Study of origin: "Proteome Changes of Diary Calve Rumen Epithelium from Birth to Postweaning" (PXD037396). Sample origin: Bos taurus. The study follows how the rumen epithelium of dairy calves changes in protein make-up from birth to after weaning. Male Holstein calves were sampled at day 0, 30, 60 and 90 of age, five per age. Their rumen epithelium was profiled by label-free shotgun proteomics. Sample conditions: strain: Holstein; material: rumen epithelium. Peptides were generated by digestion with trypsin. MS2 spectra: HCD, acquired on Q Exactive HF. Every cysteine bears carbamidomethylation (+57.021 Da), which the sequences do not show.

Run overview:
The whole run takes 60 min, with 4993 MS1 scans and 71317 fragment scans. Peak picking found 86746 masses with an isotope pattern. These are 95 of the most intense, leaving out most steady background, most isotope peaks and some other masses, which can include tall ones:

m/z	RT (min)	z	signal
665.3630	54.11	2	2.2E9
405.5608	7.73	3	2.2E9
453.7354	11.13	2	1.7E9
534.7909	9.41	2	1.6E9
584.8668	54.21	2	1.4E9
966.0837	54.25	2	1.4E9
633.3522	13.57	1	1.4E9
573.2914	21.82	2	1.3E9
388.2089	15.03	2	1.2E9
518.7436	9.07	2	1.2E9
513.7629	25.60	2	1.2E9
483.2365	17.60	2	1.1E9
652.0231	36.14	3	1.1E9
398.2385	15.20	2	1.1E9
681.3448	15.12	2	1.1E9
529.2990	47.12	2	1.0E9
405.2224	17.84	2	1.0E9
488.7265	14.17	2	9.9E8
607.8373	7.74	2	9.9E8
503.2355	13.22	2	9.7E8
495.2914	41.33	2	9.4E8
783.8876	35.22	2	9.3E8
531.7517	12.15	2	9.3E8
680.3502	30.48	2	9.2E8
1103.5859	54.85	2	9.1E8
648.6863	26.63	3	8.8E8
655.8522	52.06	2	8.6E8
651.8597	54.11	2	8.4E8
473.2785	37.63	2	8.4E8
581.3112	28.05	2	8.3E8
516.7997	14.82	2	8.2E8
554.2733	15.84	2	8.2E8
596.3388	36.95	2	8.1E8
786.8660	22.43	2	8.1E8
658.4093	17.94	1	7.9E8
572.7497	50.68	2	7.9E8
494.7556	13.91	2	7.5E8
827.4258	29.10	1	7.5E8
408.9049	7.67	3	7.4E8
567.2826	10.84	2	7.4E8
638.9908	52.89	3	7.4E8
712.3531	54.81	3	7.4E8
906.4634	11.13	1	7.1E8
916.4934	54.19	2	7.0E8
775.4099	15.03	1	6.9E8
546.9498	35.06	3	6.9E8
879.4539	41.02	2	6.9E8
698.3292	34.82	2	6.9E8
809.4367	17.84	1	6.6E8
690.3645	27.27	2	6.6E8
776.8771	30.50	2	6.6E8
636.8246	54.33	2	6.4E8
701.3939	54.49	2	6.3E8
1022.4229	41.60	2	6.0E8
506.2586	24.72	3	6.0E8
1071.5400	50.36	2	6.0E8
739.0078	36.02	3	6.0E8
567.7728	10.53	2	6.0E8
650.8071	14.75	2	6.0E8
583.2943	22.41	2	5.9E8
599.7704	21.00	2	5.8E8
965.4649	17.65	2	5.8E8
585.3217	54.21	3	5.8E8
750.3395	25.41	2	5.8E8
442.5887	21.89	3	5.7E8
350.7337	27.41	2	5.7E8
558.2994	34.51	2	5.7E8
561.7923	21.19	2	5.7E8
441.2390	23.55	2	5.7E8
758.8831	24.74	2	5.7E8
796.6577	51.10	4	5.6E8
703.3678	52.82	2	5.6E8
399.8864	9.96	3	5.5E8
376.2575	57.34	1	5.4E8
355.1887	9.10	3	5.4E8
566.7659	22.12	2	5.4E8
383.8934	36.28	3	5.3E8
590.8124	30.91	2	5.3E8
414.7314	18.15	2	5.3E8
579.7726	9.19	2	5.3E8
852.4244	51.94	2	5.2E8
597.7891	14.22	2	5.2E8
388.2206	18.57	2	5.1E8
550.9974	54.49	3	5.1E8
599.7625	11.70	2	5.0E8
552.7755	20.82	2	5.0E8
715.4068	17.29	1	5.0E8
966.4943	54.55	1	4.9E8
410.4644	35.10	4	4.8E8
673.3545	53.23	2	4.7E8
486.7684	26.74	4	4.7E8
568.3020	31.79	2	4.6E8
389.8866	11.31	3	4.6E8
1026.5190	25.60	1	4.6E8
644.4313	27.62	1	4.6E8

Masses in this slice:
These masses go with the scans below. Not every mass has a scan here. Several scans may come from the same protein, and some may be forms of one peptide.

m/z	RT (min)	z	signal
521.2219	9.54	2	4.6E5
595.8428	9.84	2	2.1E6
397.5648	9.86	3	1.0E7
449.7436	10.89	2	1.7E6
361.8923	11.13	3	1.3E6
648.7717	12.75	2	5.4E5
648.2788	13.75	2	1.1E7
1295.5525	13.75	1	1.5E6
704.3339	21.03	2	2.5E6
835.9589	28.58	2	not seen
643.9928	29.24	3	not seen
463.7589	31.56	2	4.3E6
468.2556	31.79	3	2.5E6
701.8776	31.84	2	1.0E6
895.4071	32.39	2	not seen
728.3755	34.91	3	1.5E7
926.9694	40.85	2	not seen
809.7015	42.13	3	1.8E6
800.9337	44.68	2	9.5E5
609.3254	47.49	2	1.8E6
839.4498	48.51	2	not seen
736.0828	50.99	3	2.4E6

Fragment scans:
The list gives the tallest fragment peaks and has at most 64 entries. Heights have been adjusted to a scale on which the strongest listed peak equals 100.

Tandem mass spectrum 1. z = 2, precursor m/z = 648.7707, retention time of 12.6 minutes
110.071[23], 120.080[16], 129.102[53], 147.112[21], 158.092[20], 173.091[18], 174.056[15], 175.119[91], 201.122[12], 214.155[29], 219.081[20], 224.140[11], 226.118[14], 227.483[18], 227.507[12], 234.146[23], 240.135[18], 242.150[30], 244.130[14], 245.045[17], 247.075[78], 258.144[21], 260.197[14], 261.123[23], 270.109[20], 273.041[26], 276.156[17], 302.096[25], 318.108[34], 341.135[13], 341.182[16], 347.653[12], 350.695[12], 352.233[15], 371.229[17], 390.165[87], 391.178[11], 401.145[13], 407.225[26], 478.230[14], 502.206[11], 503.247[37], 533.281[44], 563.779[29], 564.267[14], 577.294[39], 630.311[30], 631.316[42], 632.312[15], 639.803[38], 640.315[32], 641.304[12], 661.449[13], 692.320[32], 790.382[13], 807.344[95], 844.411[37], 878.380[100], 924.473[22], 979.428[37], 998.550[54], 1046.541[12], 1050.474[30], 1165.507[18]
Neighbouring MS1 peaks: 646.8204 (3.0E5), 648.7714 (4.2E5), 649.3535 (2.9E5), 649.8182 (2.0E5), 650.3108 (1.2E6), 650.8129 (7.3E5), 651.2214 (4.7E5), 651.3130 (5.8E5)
Putative peptide: MDATAN[Deamidated]DVTSDR
Probability correct: 99%
Protein: Protein disulfide-isomerase A4 (PDIA4, Q29RV1)
Peak assignments: 175.119 y1 | 478.230 y4 | 577.294 y5 | 692.320 y6 | 807.344 y7 | 878.380 y8 | 979.428 y9 | 1050.474 y10 | 1165.507 y11 | 247.075 b2 | 318.108 b3 | 158.092 y1-NH3 | 401.145 b4-H2O | 219.081 a2 | 226.118 internal ATA-H2O | 244.130 internal ATA | 302.096 internal AN[Deamidated]D

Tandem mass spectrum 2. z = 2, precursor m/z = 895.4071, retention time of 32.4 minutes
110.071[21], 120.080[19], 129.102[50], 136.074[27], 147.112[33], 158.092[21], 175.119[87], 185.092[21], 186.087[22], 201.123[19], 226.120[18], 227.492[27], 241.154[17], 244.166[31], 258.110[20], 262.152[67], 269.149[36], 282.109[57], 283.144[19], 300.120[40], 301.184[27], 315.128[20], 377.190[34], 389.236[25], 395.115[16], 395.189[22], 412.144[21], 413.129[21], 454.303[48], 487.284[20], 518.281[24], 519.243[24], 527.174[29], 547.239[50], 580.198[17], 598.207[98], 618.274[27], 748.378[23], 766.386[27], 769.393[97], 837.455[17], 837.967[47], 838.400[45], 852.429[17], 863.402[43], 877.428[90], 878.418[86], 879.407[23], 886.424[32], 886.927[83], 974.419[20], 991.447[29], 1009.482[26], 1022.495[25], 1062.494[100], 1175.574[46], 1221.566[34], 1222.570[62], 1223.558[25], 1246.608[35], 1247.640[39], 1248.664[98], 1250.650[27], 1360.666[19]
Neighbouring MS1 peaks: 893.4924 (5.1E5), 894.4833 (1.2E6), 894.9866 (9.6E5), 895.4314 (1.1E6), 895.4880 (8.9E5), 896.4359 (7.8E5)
Putative peptide: QGEDNALAQDTEELEK
Probability correct: 99%
Protein: Metadherin (MTDH, A0A3Q1MQI0)
Peak assignments: 147.112 y1 | 389.236 y3 | 518.281 y4 | 748.378 y6 | 863.402 y7 | 991.447 y8 | 1062.494 y9 | 1175.574 y10 | 1246.608 y11 | 1360.666 y12 | 186.087 b2 | 315.128 b3 | 129.102 y1-H2O | 974.419 y8-NH3 | 412.144 b4-H2O | 413.129 b4-NH3 | 527.174 b5-NH3 | 598.207 b6-NH3 | 158.092 a2

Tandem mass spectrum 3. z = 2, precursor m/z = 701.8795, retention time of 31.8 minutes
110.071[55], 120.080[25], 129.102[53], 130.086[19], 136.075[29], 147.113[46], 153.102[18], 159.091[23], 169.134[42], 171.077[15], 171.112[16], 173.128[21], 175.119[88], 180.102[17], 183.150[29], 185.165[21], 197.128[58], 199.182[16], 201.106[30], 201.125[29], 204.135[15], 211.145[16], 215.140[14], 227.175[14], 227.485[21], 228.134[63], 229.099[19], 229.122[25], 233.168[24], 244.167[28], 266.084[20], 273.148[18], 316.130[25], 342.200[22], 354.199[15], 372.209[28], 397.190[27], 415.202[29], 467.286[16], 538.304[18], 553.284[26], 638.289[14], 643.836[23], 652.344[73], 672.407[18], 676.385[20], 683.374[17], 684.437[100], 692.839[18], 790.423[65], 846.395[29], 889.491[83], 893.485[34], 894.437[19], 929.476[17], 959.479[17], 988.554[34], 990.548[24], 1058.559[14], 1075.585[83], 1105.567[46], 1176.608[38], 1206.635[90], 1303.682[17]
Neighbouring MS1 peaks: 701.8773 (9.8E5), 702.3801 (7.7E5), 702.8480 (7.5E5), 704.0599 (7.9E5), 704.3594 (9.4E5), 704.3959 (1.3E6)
Putative peptide: VPMSVVNFERPK
Probability correct: 99%
Protein: Large ribosomal subunit protein bL9m (MRPL9, Q2TBK2)
Peak assignments: 147.113 y1 | 244.167 y2 | 676.385 y5 | 790.423 y6 | 889.491 y7 | 988.554 y8 | 1075.585 y9 | 538.304 y9(2+) | 1206.635 y10 | 1303.682 y11 | 652.344 y11(2+) | 197.128 b2 | 415.202 b4 | 129.102 y1-H2O | 130.086 y1-NH3 | 1058.559 y9-NH3 | 643.836 y11-NH3(2+) | 397.190 b4-H2O | 169.134 a2 | 120.080 imm. F

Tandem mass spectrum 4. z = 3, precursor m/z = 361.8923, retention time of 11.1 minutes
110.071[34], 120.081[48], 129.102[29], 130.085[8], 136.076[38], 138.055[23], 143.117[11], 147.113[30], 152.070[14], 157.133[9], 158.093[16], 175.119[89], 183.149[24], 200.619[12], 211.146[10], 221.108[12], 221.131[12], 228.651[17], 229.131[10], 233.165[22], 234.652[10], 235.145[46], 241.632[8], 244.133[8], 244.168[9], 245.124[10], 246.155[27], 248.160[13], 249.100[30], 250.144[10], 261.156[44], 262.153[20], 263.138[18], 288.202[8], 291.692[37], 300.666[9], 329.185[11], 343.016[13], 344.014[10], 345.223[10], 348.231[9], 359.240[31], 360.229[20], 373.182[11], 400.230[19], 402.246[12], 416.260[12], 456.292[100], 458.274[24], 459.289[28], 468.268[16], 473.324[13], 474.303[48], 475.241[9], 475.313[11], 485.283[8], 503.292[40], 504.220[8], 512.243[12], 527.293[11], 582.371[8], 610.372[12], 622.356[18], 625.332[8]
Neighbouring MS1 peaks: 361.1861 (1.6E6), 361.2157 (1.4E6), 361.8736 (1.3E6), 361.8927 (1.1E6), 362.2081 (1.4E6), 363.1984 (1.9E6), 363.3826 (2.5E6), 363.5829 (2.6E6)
Putative peptide: RKDPLIVSR
Probability correct: 98%
Protein: Cysteine--tRNA ligase, mitochondrial (CARS2, Q2KIF8)
Peak assignments: 175.119 y1 | 262.153 y2 | 474.303 y4 | 400.230 b3 | 200.619 b3(2+) | 610.372 b5 | 158.093 y1-NH3 | 245.124 y2-NH3 | 456.292 y4-H2O | 228.651 y4-H2O(2+) | 582.371 a5

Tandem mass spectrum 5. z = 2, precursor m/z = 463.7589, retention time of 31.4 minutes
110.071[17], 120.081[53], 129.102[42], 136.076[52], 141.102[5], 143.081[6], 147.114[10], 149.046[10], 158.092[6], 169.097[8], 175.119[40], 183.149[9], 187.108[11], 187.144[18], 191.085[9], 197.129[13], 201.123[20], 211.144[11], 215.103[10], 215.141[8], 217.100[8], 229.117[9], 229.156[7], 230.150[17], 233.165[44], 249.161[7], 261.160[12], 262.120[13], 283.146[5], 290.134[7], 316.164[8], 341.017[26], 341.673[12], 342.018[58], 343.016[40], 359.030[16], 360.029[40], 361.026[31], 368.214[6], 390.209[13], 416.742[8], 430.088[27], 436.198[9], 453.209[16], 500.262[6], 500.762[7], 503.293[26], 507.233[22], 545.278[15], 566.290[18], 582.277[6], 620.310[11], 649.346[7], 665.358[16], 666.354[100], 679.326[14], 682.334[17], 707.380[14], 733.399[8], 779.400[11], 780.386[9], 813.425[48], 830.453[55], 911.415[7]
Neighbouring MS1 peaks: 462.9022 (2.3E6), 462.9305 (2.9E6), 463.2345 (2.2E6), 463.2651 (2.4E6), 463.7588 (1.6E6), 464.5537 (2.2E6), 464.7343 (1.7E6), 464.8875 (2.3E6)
Putative peptide: IFYLQSR
Probability correct: 99%
Protein: Urea transporter 1 (SLC14A1, Q5QF96)
Peak assignments: 175.119 y1 | 390.209 y3 | 503.293 y4 | 666.354 y5 | 813.425 y6 | 261.160 b2 | 665.358 b5 | 158.092 y1-NH3 | 233.165 a2 | 120.081 imm. F | 136.076 imm. Y

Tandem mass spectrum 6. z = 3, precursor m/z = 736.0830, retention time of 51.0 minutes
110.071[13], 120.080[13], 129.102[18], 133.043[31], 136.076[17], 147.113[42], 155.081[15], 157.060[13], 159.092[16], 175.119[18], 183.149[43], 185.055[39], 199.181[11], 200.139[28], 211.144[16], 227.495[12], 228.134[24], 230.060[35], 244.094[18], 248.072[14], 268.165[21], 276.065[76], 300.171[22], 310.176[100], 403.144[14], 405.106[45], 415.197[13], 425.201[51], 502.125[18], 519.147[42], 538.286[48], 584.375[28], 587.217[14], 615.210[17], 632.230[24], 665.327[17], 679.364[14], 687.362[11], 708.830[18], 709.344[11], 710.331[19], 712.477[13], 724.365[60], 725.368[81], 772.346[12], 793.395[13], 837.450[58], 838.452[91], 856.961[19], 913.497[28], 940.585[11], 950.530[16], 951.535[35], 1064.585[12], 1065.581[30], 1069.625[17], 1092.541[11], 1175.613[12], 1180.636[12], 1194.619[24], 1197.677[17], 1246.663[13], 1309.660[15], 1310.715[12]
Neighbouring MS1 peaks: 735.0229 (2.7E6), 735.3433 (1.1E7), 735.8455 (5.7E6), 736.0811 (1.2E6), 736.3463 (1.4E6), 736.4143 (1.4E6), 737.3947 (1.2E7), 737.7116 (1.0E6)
Putative peptide: IGPILDTDALQEEVKPVLQK
Probability correct: 90%
Protein: a variant or close relative of Serine/threonine-protein phosphatase 2A 65 kDa regulatory subunit A alpha isoform (PPP2R1A, Q32PI5)
Peak assignments: 147.113 y1 | 584.375 y5 | 712.477 y6 | 940.585 y8 | 1069.625 y9 | 1197.677 y10 | 856.961 y15(2+) | 913.497 y16(2+) | 268.165 b3 | 129.102 y1-H2O

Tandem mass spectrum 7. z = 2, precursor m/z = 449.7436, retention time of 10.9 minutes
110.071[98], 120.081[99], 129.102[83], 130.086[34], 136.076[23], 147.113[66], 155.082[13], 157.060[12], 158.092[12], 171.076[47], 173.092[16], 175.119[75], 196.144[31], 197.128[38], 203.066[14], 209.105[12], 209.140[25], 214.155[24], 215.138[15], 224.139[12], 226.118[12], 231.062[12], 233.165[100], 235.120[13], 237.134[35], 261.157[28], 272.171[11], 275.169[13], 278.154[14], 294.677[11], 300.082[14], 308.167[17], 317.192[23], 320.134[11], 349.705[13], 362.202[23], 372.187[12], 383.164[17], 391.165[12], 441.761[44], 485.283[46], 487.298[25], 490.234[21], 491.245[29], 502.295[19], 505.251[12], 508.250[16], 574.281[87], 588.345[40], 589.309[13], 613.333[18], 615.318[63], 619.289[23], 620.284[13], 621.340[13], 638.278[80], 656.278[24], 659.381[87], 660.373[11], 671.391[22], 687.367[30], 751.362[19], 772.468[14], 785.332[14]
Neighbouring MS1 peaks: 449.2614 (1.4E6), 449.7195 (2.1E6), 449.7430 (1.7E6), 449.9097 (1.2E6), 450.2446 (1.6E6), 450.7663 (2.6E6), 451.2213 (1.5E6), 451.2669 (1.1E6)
Putative peptide: EAHAVLMK
Probability correct: 98%
Protein: glutathione transferase (GSTT3, Q0VCS8)
Peak assignments: 147.113 y1 | 278.154 y2 | 349.705 y6(2+) | 508.250 b5 | 621.340 b6 | 129.102 y1-H2O | 130.086 y1-NH3 | 320.134 b3-H2O | 173.092 a2 | 110.071 imm. H
Probably mixed in: FIM[Oxidation]ESGAK/2 at m/z 449.72, with 275.169 y3 | 362.202 y4 | 491.245 y5 | 638.278 y6 | 751.362 y7

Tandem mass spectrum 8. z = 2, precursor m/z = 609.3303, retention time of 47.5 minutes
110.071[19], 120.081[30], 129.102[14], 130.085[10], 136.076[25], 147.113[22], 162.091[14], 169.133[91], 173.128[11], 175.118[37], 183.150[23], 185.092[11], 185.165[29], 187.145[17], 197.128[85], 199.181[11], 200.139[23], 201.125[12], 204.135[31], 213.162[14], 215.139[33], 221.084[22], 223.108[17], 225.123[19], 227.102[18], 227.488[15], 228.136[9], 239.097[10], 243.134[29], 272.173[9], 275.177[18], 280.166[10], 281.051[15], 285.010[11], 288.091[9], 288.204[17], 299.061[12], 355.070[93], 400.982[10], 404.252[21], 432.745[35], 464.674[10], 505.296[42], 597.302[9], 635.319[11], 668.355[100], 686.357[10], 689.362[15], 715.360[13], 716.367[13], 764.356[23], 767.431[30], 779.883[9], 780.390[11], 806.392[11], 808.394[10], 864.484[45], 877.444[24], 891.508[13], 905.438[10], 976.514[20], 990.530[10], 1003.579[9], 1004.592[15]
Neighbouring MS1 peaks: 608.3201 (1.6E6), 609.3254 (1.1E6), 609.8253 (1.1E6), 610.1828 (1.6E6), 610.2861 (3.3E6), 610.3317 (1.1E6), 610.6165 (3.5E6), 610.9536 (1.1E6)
Putative peptide: [Gln->pyro-Glu]-QLEPVYTSLGK
Probability correct: 90%
Protein: Protein disulfide-isomerase A4 (PDIA4, Q29RV1)
Peak assignments: 147.113 y1 | 204.135 y2 | 404.252 y4 | 505.296 y5 | 668.355 y6 | 767.431 y7 | 864.484 y8 | 432.745 y8(2+) | 225.123 b2 | 129.102 y1-H2O | 130.085 y1-NH3 | 197.128 a2 | 136.076 imm. Y
Probably mixed in: IEVIEIMTDR/2 at m/z 609.82, with 175.118 y1 | 243.134 b2 | 635.319 y5 | 764.356 y6 | 877.444 y7 | 976.514 y8

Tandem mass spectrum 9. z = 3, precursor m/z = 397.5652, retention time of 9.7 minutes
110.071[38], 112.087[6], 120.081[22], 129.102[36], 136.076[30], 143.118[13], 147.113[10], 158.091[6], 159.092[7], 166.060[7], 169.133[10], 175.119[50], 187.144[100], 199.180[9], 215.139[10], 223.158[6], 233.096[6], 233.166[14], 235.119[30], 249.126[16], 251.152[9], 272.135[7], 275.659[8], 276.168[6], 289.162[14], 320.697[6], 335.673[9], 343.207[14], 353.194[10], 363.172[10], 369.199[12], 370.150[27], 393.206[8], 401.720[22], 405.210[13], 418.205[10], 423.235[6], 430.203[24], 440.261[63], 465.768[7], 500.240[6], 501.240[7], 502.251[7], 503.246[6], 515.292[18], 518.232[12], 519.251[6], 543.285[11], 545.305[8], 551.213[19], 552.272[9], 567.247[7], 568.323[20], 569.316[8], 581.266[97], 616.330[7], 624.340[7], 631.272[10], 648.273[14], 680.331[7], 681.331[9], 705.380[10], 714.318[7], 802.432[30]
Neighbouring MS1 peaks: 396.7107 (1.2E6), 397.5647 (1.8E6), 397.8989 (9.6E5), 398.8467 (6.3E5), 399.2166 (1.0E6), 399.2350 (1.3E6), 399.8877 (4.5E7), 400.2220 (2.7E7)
Putative peptide: LFKPHQPPAR
Probability correct: 99%
Protein: Eukaryotic translation initiation factor 3 subunit H (EIF3H, Q56JZ5)
Peak assignments: 175.119 y1 | 343.207 y3 | 440.261 y4 | 568.323 y5 | 705.380 y6 | 353.194 y6(2+) | 802.432 y7 | 401.720 y7(2+) | 465.768 y8(2+) | 158.091 y1-NH3 | 423.235 y4-NH3 | 393.206 y7-NH3(2+) | 233.166 a2 | 110.071 imm. H | 112.087 imm. R-NH3 | 120.081 imm. F

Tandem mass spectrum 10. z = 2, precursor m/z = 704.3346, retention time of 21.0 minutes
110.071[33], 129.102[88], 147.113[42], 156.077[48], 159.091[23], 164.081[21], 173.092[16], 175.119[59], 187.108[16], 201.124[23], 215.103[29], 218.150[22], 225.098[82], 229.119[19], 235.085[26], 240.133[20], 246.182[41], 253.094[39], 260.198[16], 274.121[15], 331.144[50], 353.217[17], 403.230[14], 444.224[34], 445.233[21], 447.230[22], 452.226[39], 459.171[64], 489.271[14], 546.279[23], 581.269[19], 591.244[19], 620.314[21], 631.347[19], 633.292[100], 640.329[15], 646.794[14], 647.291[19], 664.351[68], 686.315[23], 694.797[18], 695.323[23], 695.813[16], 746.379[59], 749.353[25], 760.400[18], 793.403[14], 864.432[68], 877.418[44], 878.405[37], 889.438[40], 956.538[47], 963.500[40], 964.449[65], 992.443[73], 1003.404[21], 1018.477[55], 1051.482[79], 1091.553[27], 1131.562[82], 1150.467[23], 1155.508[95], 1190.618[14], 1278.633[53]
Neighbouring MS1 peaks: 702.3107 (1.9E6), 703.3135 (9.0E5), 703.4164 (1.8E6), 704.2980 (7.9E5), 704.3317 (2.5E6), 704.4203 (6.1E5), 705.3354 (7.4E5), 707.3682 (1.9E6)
Putative peptide: LDQSSMLGEQGSR
Probability correct: 99%
Protein: Laminin subunit beta 3 (LAMB3, F1MMK1)
Peak assignments: 175.119 y1 | 447.230 y4 | 633.292 y6 | 746.379 y7 | 877.418 y8 | 964.449 y9 | 1051.482 y10 | 229.119 b2 | 581.269 y11-H2O(2+) | 201.124 a2 | 695.323 precursor-H2O(2+) | 695.813 precursor-NH3(2+)
Probably mixed in: KFLEEEQSLQR/2 at m/z 703.87, with 631.347 y5 | 889.438 y7 | 1018.477 y8 | 1131.562 y9 | 1278.633 y10

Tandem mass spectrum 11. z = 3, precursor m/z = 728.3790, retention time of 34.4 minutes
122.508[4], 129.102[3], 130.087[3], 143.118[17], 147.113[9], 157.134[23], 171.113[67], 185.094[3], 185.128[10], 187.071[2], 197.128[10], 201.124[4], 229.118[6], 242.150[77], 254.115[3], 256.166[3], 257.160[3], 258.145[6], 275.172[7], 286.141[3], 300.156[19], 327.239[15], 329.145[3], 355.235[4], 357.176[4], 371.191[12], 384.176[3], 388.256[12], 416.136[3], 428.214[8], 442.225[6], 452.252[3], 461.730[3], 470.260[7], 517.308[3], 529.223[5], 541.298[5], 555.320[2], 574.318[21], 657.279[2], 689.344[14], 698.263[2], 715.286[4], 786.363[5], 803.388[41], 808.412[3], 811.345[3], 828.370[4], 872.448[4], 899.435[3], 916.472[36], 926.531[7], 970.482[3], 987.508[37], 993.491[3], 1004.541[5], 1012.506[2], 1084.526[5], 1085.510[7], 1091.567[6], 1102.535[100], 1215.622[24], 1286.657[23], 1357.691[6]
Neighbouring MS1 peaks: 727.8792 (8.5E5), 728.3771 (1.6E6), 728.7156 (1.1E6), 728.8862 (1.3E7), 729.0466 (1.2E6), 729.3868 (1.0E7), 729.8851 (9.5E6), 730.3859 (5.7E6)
Putative peptide: LGHVVMGNNAVSPYQQVIEK
Probability correct: 90%
Protein: Eukaryotic translation initiation factor 3 subunit E (EIF3E, Q3T102)
Peak assignments: 147.113 y1 | 1004.541 y8 | 1091.567 y9 | 171.113 b2 | 808.412 b8 | 461.730 b9(2+) | 993.491 b10 | 129.102 y1-H2O | 130.087 y1-NH3 | 258.145 y2-H2O | 987.508 y8-NH3 | 143.118 a2
Probably mixed in: VAAIDALNDGELQK/2 at m/z 728.89, with 242.150 b3 | 275.172 y2 | 355.235 b4 | 388.256 y3 | 470.260 b5 | 541.298 b6 | 574.318 y5 | 689.344 y6 | 803.388 y7 | 916.472 y8 | 1102.535 y10 | 1215.622 y11 | 1286.657 y12 | 1357.691 y13

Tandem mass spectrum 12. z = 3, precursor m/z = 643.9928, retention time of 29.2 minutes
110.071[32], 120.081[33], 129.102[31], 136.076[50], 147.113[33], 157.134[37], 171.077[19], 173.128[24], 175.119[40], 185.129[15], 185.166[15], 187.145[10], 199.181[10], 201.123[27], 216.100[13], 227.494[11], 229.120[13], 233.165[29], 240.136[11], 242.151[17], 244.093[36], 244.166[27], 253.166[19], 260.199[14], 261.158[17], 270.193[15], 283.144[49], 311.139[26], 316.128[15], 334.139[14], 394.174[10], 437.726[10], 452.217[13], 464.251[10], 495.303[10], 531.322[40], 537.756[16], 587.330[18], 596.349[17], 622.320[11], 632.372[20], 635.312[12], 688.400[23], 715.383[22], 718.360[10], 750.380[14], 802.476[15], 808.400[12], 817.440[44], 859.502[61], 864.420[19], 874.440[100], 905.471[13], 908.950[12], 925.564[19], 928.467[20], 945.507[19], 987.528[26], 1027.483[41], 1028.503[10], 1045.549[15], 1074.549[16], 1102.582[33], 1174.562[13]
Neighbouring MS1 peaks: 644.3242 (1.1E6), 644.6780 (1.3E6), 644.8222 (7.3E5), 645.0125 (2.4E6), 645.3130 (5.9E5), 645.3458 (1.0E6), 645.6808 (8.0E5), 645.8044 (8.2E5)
Putative peptide: NTSKQQQQKHQYQQR
Probability correct: 90%
Protein: Eukaryotic translation initiation factor 3 subunit H (EIF3H, Q56JZ5)
Peak assignments: 175.119 y1 | 987.528 y7 | 622.320 y9(2+) | 216.100 b2 | 750.380 b12(2+) | 110.071 imm. H | 136.076 imm. Y

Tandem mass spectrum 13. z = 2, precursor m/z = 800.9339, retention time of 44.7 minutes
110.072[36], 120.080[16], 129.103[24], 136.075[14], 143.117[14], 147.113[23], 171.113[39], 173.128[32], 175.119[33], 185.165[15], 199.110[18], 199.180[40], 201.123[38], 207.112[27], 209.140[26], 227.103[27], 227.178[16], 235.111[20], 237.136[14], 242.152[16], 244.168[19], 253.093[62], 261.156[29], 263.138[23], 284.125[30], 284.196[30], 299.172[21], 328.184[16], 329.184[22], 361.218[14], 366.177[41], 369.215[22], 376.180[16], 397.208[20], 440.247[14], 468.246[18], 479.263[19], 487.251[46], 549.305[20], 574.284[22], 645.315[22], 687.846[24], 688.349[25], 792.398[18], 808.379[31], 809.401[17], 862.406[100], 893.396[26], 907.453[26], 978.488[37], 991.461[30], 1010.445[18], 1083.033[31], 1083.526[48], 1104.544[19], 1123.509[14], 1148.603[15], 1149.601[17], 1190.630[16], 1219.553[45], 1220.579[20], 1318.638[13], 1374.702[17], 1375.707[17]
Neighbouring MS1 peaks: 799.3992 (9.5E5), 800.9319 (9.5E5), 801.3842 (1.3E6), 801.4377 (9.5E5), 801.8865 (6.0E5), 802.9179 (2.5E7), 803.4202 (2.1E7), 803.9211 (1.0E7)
Putative peptide: LLPEGLAVYASPENK
Probability correct: 99%
Protein: Large ribosomal subunit protein bL9m (MRPL9, Q2TBK2)
Peak assignments: 147.113 y1 | 261.156 y2 | 487.251 y4 | 574.284 y5 | 645.315 y6 | 808.379 y7 | 907.453 y8 | 978.488 y9 | 1148.603 y11 | 1374.702 y13 | 687.846 y13(2+) | 227.178 b2 | 129.103 y1-H2O | 199.180 a2 | 242.152 internal GLA | 284.125 internal PEG | 397.208 internal LPEG | 468.246 internal PEGLA | 136.075 imm. Y | 688.349 y13(2+) M+1 | 1149.601 y11 M+1 | 1375.707 y13 M+1
Probably mixed in: AVLVDLEPGTMDSVR/2 at m/z 801.42, with 171.113 b2 | 175.119 y1 | 284.196 b3 | 361.218 y3 | 862.406 y8 | 1318.638 y12

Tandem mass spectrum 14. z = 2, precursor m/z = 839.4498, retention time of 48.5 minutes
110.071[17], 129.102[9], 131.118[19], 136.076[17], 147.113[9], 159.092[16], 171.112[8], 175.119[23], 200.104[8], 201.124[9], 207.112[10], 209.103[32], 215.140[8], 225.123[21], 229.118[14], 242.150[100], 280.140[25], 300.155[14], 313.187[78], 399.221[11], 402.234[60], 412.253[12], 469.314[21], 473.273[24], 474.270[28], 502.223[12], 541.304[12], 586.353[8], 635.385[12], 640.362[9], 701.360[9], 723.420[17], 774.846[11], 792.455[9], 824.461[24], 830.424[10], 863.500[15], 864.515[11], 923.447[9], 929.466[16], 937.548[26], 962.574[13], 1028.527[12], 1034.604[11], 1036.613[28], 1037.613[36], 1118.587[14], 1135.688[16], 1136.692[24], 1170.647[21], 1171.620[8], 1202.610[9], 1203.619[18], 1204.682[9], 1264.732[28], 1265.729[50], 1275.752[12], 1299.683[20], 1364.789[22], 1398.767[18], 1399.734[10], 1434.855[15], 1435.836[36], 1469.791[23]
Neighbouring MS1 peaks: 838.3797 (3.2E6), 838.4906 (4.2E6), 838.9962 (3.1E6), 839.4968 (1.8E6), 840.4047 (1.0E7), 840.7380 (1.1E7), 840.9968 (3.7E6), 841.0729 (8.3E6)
Putative peptide: AHAVEGQVEEVLGALR
Probability correct: 90%
Protein: Laminin subunit beta 3 (LAMB3, F1MMK1)
Peak assignments: 175.119 y1 | 1170.647 y11 | 1299.683 y12 | 1398.767 y13 | 1469.791 y14 | 209.103 b2 | 280.140 b3 | 110.071 imm. H

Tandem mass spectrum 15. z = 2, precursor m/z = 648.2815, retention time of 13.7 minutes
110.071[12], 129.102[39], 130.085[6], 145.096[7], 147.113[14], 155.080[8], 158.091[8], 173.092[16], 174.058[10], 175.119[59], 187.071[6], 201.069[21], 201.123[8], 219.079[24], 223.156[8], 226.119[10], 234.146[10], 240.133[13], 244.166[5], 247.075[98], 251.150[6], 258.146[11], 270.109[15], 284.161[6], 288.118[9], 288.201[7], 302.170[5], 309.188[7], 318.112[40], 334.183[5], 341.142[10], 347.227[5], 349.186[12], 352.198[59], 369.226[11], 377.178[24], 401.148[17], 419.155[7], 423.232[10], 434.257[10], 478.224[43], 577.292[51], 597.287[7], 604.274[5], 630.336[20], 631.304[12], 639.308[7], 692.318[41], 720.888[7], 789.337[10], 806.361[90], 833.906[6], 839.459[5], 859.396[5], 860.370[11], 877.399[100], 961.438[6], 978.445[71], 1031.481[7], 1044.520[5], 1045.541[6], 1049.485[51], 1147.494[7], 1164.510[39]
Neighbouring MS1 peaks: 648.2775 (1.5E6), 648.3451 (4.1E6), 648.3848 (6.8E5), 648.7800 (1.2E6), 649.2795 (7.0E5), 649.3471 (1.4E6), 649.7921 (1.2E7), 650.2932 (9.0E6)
Against scan 1, this peptide measures about 0.98 Da lighter. Recurring here: scan 1's b2, b3, y1, y4, y5 and y6. Shifted by that mass: scan 1's y7 to 806.361, y8 to 877.399, y9 to 978.445, y10 to 1049.485, y11 to 1164.510.
Putative peptide: MDATANDVTSDR
Probability correct: 99%
Protein: Protein disulfide-isomerase A4 (PDIA4, Q29RV1)
Peak assignments: 175.119 y1 | 377.178 y3 | 478.224 y4 | 577.292 y5 | 692.318 y6 | 806.361 y7 | 877.399 y8 | 978.445 y9 | 1049.485 y10 | 1164.510 y11 | 247.075 b2 | 318.112 b3 | 419.155 b4 | 158.091 y1-NH3 | 789.337 y7-NH3 | 859.396 y8-H2O | 860.370 y8-NH3 | 1031.481 y10-H2O | 1147.494 y11-NH3 | 401.148 b4-H2O | 219.079 a2 | 145.096 internal AT-CO | 155.080 internal AT-H2O | 173.092 internal AT | 187.071 internal DA | 201.123 internal VT | 270.109 internal DAT-H2O | 288.118 internal DAT

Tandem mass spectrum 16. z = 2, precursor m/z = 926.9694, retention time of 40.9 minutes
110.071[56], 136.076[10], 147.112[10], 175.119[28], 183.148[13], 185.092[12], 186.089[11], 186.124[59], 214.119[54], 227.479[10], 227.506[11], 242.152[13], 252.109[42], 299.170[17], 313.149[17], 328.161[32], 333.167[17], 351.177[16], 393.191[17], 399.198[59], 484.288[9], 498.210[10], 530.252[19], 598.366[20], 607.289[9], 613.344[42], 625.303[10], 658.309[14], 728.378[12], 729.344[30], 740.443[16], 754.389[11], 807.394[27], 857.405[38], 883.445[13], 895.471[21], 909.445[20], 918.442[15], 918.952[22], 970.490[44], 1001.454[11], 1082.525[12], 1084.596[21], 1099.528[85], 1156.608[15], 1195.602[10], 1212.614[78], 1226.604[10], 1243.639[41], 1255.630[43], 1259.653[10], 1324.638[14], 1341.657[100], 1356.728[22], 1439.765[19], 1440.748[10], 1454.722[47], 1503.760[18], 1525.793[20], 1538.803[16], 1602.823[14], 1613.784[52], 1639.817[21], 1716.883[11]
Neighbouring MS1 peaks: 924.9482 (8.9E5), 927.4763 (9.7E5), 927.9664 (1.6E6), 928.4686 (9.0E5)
Putative peptide: NVNALEIELQAQHSMR
Probability correct: 99%
Protein: Keratin 36 (KRT36, F1MI98) (or a close relative)
Peak assignments: 175.119 y1 | 393.191 y3 | 530.252 y4 | 658.309 y5 | 729.344 y6 | 857.405 y7 | 970.490 y8 | 1099.528 y9 | 1212.614 y10 | 1341.657 y11 | 1525.793 y13 | 1639.817 y14 | 214.119 b2 | 328.161 b3 | 399.198 b4 | 883.445 b8 | 1324.638 y11-NH3 | 754.389 y13-H2O(2+) | 186.124 a2 | 186.089 internal NA | 242.152 internal LQ | 299.170 internal NAL | 110.071 imm. H

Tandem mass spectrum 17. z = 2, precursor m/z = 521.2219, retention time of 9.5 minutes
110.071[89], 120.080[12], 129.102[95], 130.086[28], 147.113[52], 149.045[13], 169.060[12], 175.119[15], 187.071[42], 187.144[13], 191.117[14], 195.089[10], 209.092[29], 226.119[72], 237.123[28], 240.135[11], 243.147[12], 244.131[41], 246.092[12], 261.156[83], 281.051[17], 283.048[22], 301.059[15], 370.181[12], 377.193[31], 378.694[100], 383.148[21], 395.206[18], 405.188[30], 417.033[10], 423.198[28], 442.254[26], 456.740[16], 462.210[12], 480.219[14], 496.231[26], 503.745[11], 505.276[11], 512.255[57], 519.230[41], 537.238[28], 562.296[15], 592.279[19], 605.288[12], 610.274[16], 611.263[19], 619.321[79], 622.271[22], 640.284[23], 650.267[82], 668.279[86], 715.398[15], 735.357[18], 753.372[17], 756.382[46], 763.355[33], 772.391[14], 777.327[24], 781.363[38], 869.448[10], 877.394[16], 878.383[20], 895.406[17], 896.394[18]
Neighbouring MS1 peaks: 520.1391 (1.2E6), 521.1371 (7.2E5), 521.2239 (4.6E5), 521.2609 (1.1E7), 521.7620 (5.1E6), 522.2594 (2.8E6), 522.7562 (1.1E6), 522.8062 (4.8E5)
Putative peptide: TYGDAAAGCR
Probability correct: 45%
Protein: Laminin subunit beta 3 (LAMB3, F1MMK1), if the peptide is right
Peak assignments: 175.119 y1 | 605.288 y6 | 777.327 y8 | 650.267 b7 | 237.123 a2
Probably mixed in: EGVHGGMINK/2 at m/z 521.26, with 147.113 y1 | 187.071 b2 | 261.156 y2 | 423.198 b4 | 480.219 b5 | 537.238 b6 | 619.321 y6 | 668.279 b7 | 756.382 y7 | 781.363 b8 | 895.406 b9

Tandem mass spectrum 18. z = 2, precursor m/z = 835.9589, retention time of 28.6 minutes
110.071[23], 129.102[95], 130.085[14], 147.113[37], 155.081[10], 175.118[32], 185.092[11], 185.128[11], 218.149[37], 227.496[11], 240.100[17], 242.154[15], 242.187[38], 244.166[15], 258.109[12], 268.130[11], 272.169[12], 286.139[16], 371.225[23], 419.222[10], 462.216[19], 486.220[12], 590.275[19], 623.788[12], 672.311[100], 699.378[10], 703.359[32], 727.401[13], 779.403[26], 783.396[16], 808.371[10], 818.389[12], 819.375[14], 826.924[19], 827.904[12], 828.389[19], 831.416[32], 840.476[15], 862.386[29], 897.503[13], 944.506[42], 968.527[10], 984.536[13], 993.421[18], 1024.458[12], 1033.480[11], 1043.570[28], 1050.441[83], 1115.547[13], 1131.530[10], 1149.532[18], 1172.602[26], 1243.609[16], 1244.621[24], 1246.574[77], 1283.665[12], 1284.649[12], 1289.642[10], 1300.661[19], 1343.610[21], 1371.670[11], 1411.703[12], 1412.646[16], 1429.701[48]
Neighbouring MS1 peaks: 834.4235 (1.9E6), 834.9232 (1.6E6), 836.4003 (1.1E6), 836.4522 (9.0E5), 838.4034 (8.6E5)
Putative peptide: LKEQEVLQLQEDAK
Probability correct: 90%
Protein: Small ribosomal subunit protein mS26 (MRPS26, Q3SZ86)
Peak assignments: 147.113 y1 | 218.149 y2 | 462.216 y4 | 590.275 y5 | 703.359 y6 | 831.416 y7 | 944.506 y8 | 1043.570 y9 | 1172.602 y10 | 1300.661 y11 | 1429.701 y12 | 779.403 y13(2+) | 242.187 b2 | 371.225 b3 | 727.401 b6 | 840.476 b7 | 968.527 b8 | 129.102 y1-H2O | 130.085 y1-NH3 | 1283.665 y11-NH3 | 1411.703 y12-H2O | 486.220 internal EQEV

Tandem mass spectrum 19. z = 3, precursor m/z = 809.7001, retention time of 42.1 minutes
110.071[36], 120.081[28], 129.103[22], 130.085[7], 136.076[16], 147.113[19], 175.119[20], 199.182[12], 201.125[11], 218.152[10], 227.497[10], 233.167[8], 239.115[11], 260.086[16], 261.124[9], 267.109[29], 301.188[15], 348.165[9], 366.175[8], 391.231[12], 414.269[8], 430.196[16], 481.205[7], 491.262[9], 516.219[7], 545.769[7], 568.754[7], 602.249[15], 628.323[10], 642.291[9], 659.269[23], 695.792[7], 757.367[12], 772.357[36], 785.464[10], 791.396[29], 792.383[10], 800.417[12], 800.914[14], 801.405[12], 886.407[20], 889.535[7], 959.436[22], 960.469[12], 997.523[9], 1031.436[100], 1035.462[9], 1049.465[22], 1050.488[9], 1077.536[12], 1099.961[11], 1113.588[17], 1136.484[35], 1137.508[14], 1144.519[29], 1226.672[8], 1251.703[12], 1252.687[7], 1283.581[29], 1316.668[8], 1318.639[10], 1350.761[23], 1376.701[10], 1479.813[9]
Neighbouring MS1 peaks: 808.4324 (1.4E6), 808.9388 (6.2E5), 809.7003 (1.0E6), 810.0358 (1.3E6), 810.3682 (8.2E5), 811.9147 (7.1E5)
Putative peptide: RQDSDGLSGDIFSYEEHCIAK
Probability correct: 99%
Protein: Kunitz-type protease inhibitor 2 (SPINT2, Q2KJ54)
Peak assignments: 147.113 y1 | 218.152 y2 | 491.262 y4 | 628.323 y5 | 757.367 y6 | 886.407 y7 | 1049.465 y8 | 1136.484 y9 | 568.754 y9(2+) | 1283.581 y10 | 642.291 y10(2+) | 602.249 b5 | 659.269 b6 | 772.357 b7 | 430.196 b8(2+) | 1031.436 b10 | 516.219 b10(2+) | 1144.519 b11 | 129.103 y1-H2O | 130.085 y1-NH3 | 201.125 y2-NH3 | 260.086 internal SDG | 110.071 imm. H | 120.081 imm. F | 136.076 imm. Y
Probably mixed in: HEVDMQVLHLLGPK/2 at m/z 808.43, with 267.109 b2 | 301.188 y3 | 366.175 b3 | 414.269 y4 | 481.205 b4

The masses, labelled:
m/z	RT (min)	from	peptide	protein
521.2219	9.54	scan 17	TYGDAAAGCR (only a guess)	LAMB3, if the peptide is right
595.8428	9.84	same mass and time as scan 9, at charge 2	LFKPHQPPAR	EIF3H
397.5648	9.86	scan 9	LFKPHQPPAR	EIF3H
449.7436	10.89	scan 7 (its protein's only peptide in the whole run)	EAHAVLMK	GSTT3 (rests on one peptide)
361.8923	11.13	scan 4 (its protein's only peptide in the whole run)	RKDPLIVSR	CARS2 (rests on one peptide)
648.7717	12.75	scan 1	MDATAN[Deamidated]DVTSDR	PDIA4
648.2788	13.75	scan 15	MDATANDVTSDR	PDIA4
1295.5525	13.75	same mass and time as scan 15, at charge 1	MDATANDVTSDR	PDIA4
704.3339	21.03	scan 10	LDQSSMLGEQGSR	LAMB3
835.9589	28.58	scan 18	LKEQEVLQLQEDAK	MRPS26
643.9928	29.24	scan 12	NTSKQQQQKHQYQQR	EIF3H
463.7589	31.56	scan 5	IFYLQSR	SLC14A1
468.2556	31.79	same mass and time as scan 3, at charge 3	VPMSVVNFERPK	MRPL9
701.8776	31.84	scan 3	VPMSVVNFERPK	MRPL9
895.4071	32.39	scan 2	QGEDNALAQDTEELEK	MTDH
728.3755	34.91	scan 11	LGHVVMGNNAVSPYQQVIEK	EIF3E
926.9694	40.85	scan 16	NVNALEIELQAQHSMR	KRT36 (or a close relative)
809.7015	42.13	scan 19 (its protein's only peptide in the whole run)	RQDSDGLSGDIFSYEEHCIAK	SPINT2 (rests on one peptide)
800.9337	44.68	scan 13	LLPEGLAVYASPENK	MRPL9
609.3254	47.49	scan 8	[Gln->pyro-Glu]-QLEPVYTSLGK	PDIA4
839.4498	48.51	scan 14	AHAVEGQVEEVLGALR	LAMB3
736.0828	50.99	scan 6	IGPILDTDALQEEVKPVLQK	a variant or close relative of PPP2R1A

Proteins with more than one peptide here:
- Scans 1, 8 and 15: 2 peptides of Protein disulfide-isomerase A4 (PDIA4, Q29RV1). These scans cover residues 558-568 and 581-592 of its 643 residues.
- Scans 3 and 13: 2 peptides of Large ribosomal subunit protein bL9m (MRPL9, Q2TBK2). These scans cover residues 123-137 and 233-244 of its 268 residues.
- Scans 9 and 12: 2 peptides of Eukaryotic translation initiation factor 3 subunit H (EIF3H, Q56JZ5). These scans cover residues 266-280 and 304-313 of its 352 residues.
- Scans 10 and 14: 2 peptides of Laminin subunit beta 3 (LAMB3, F1MMK1). These scans cover residues 973-988 and 1092-1104 of its 1172 residues. Scan 17 may belong here too.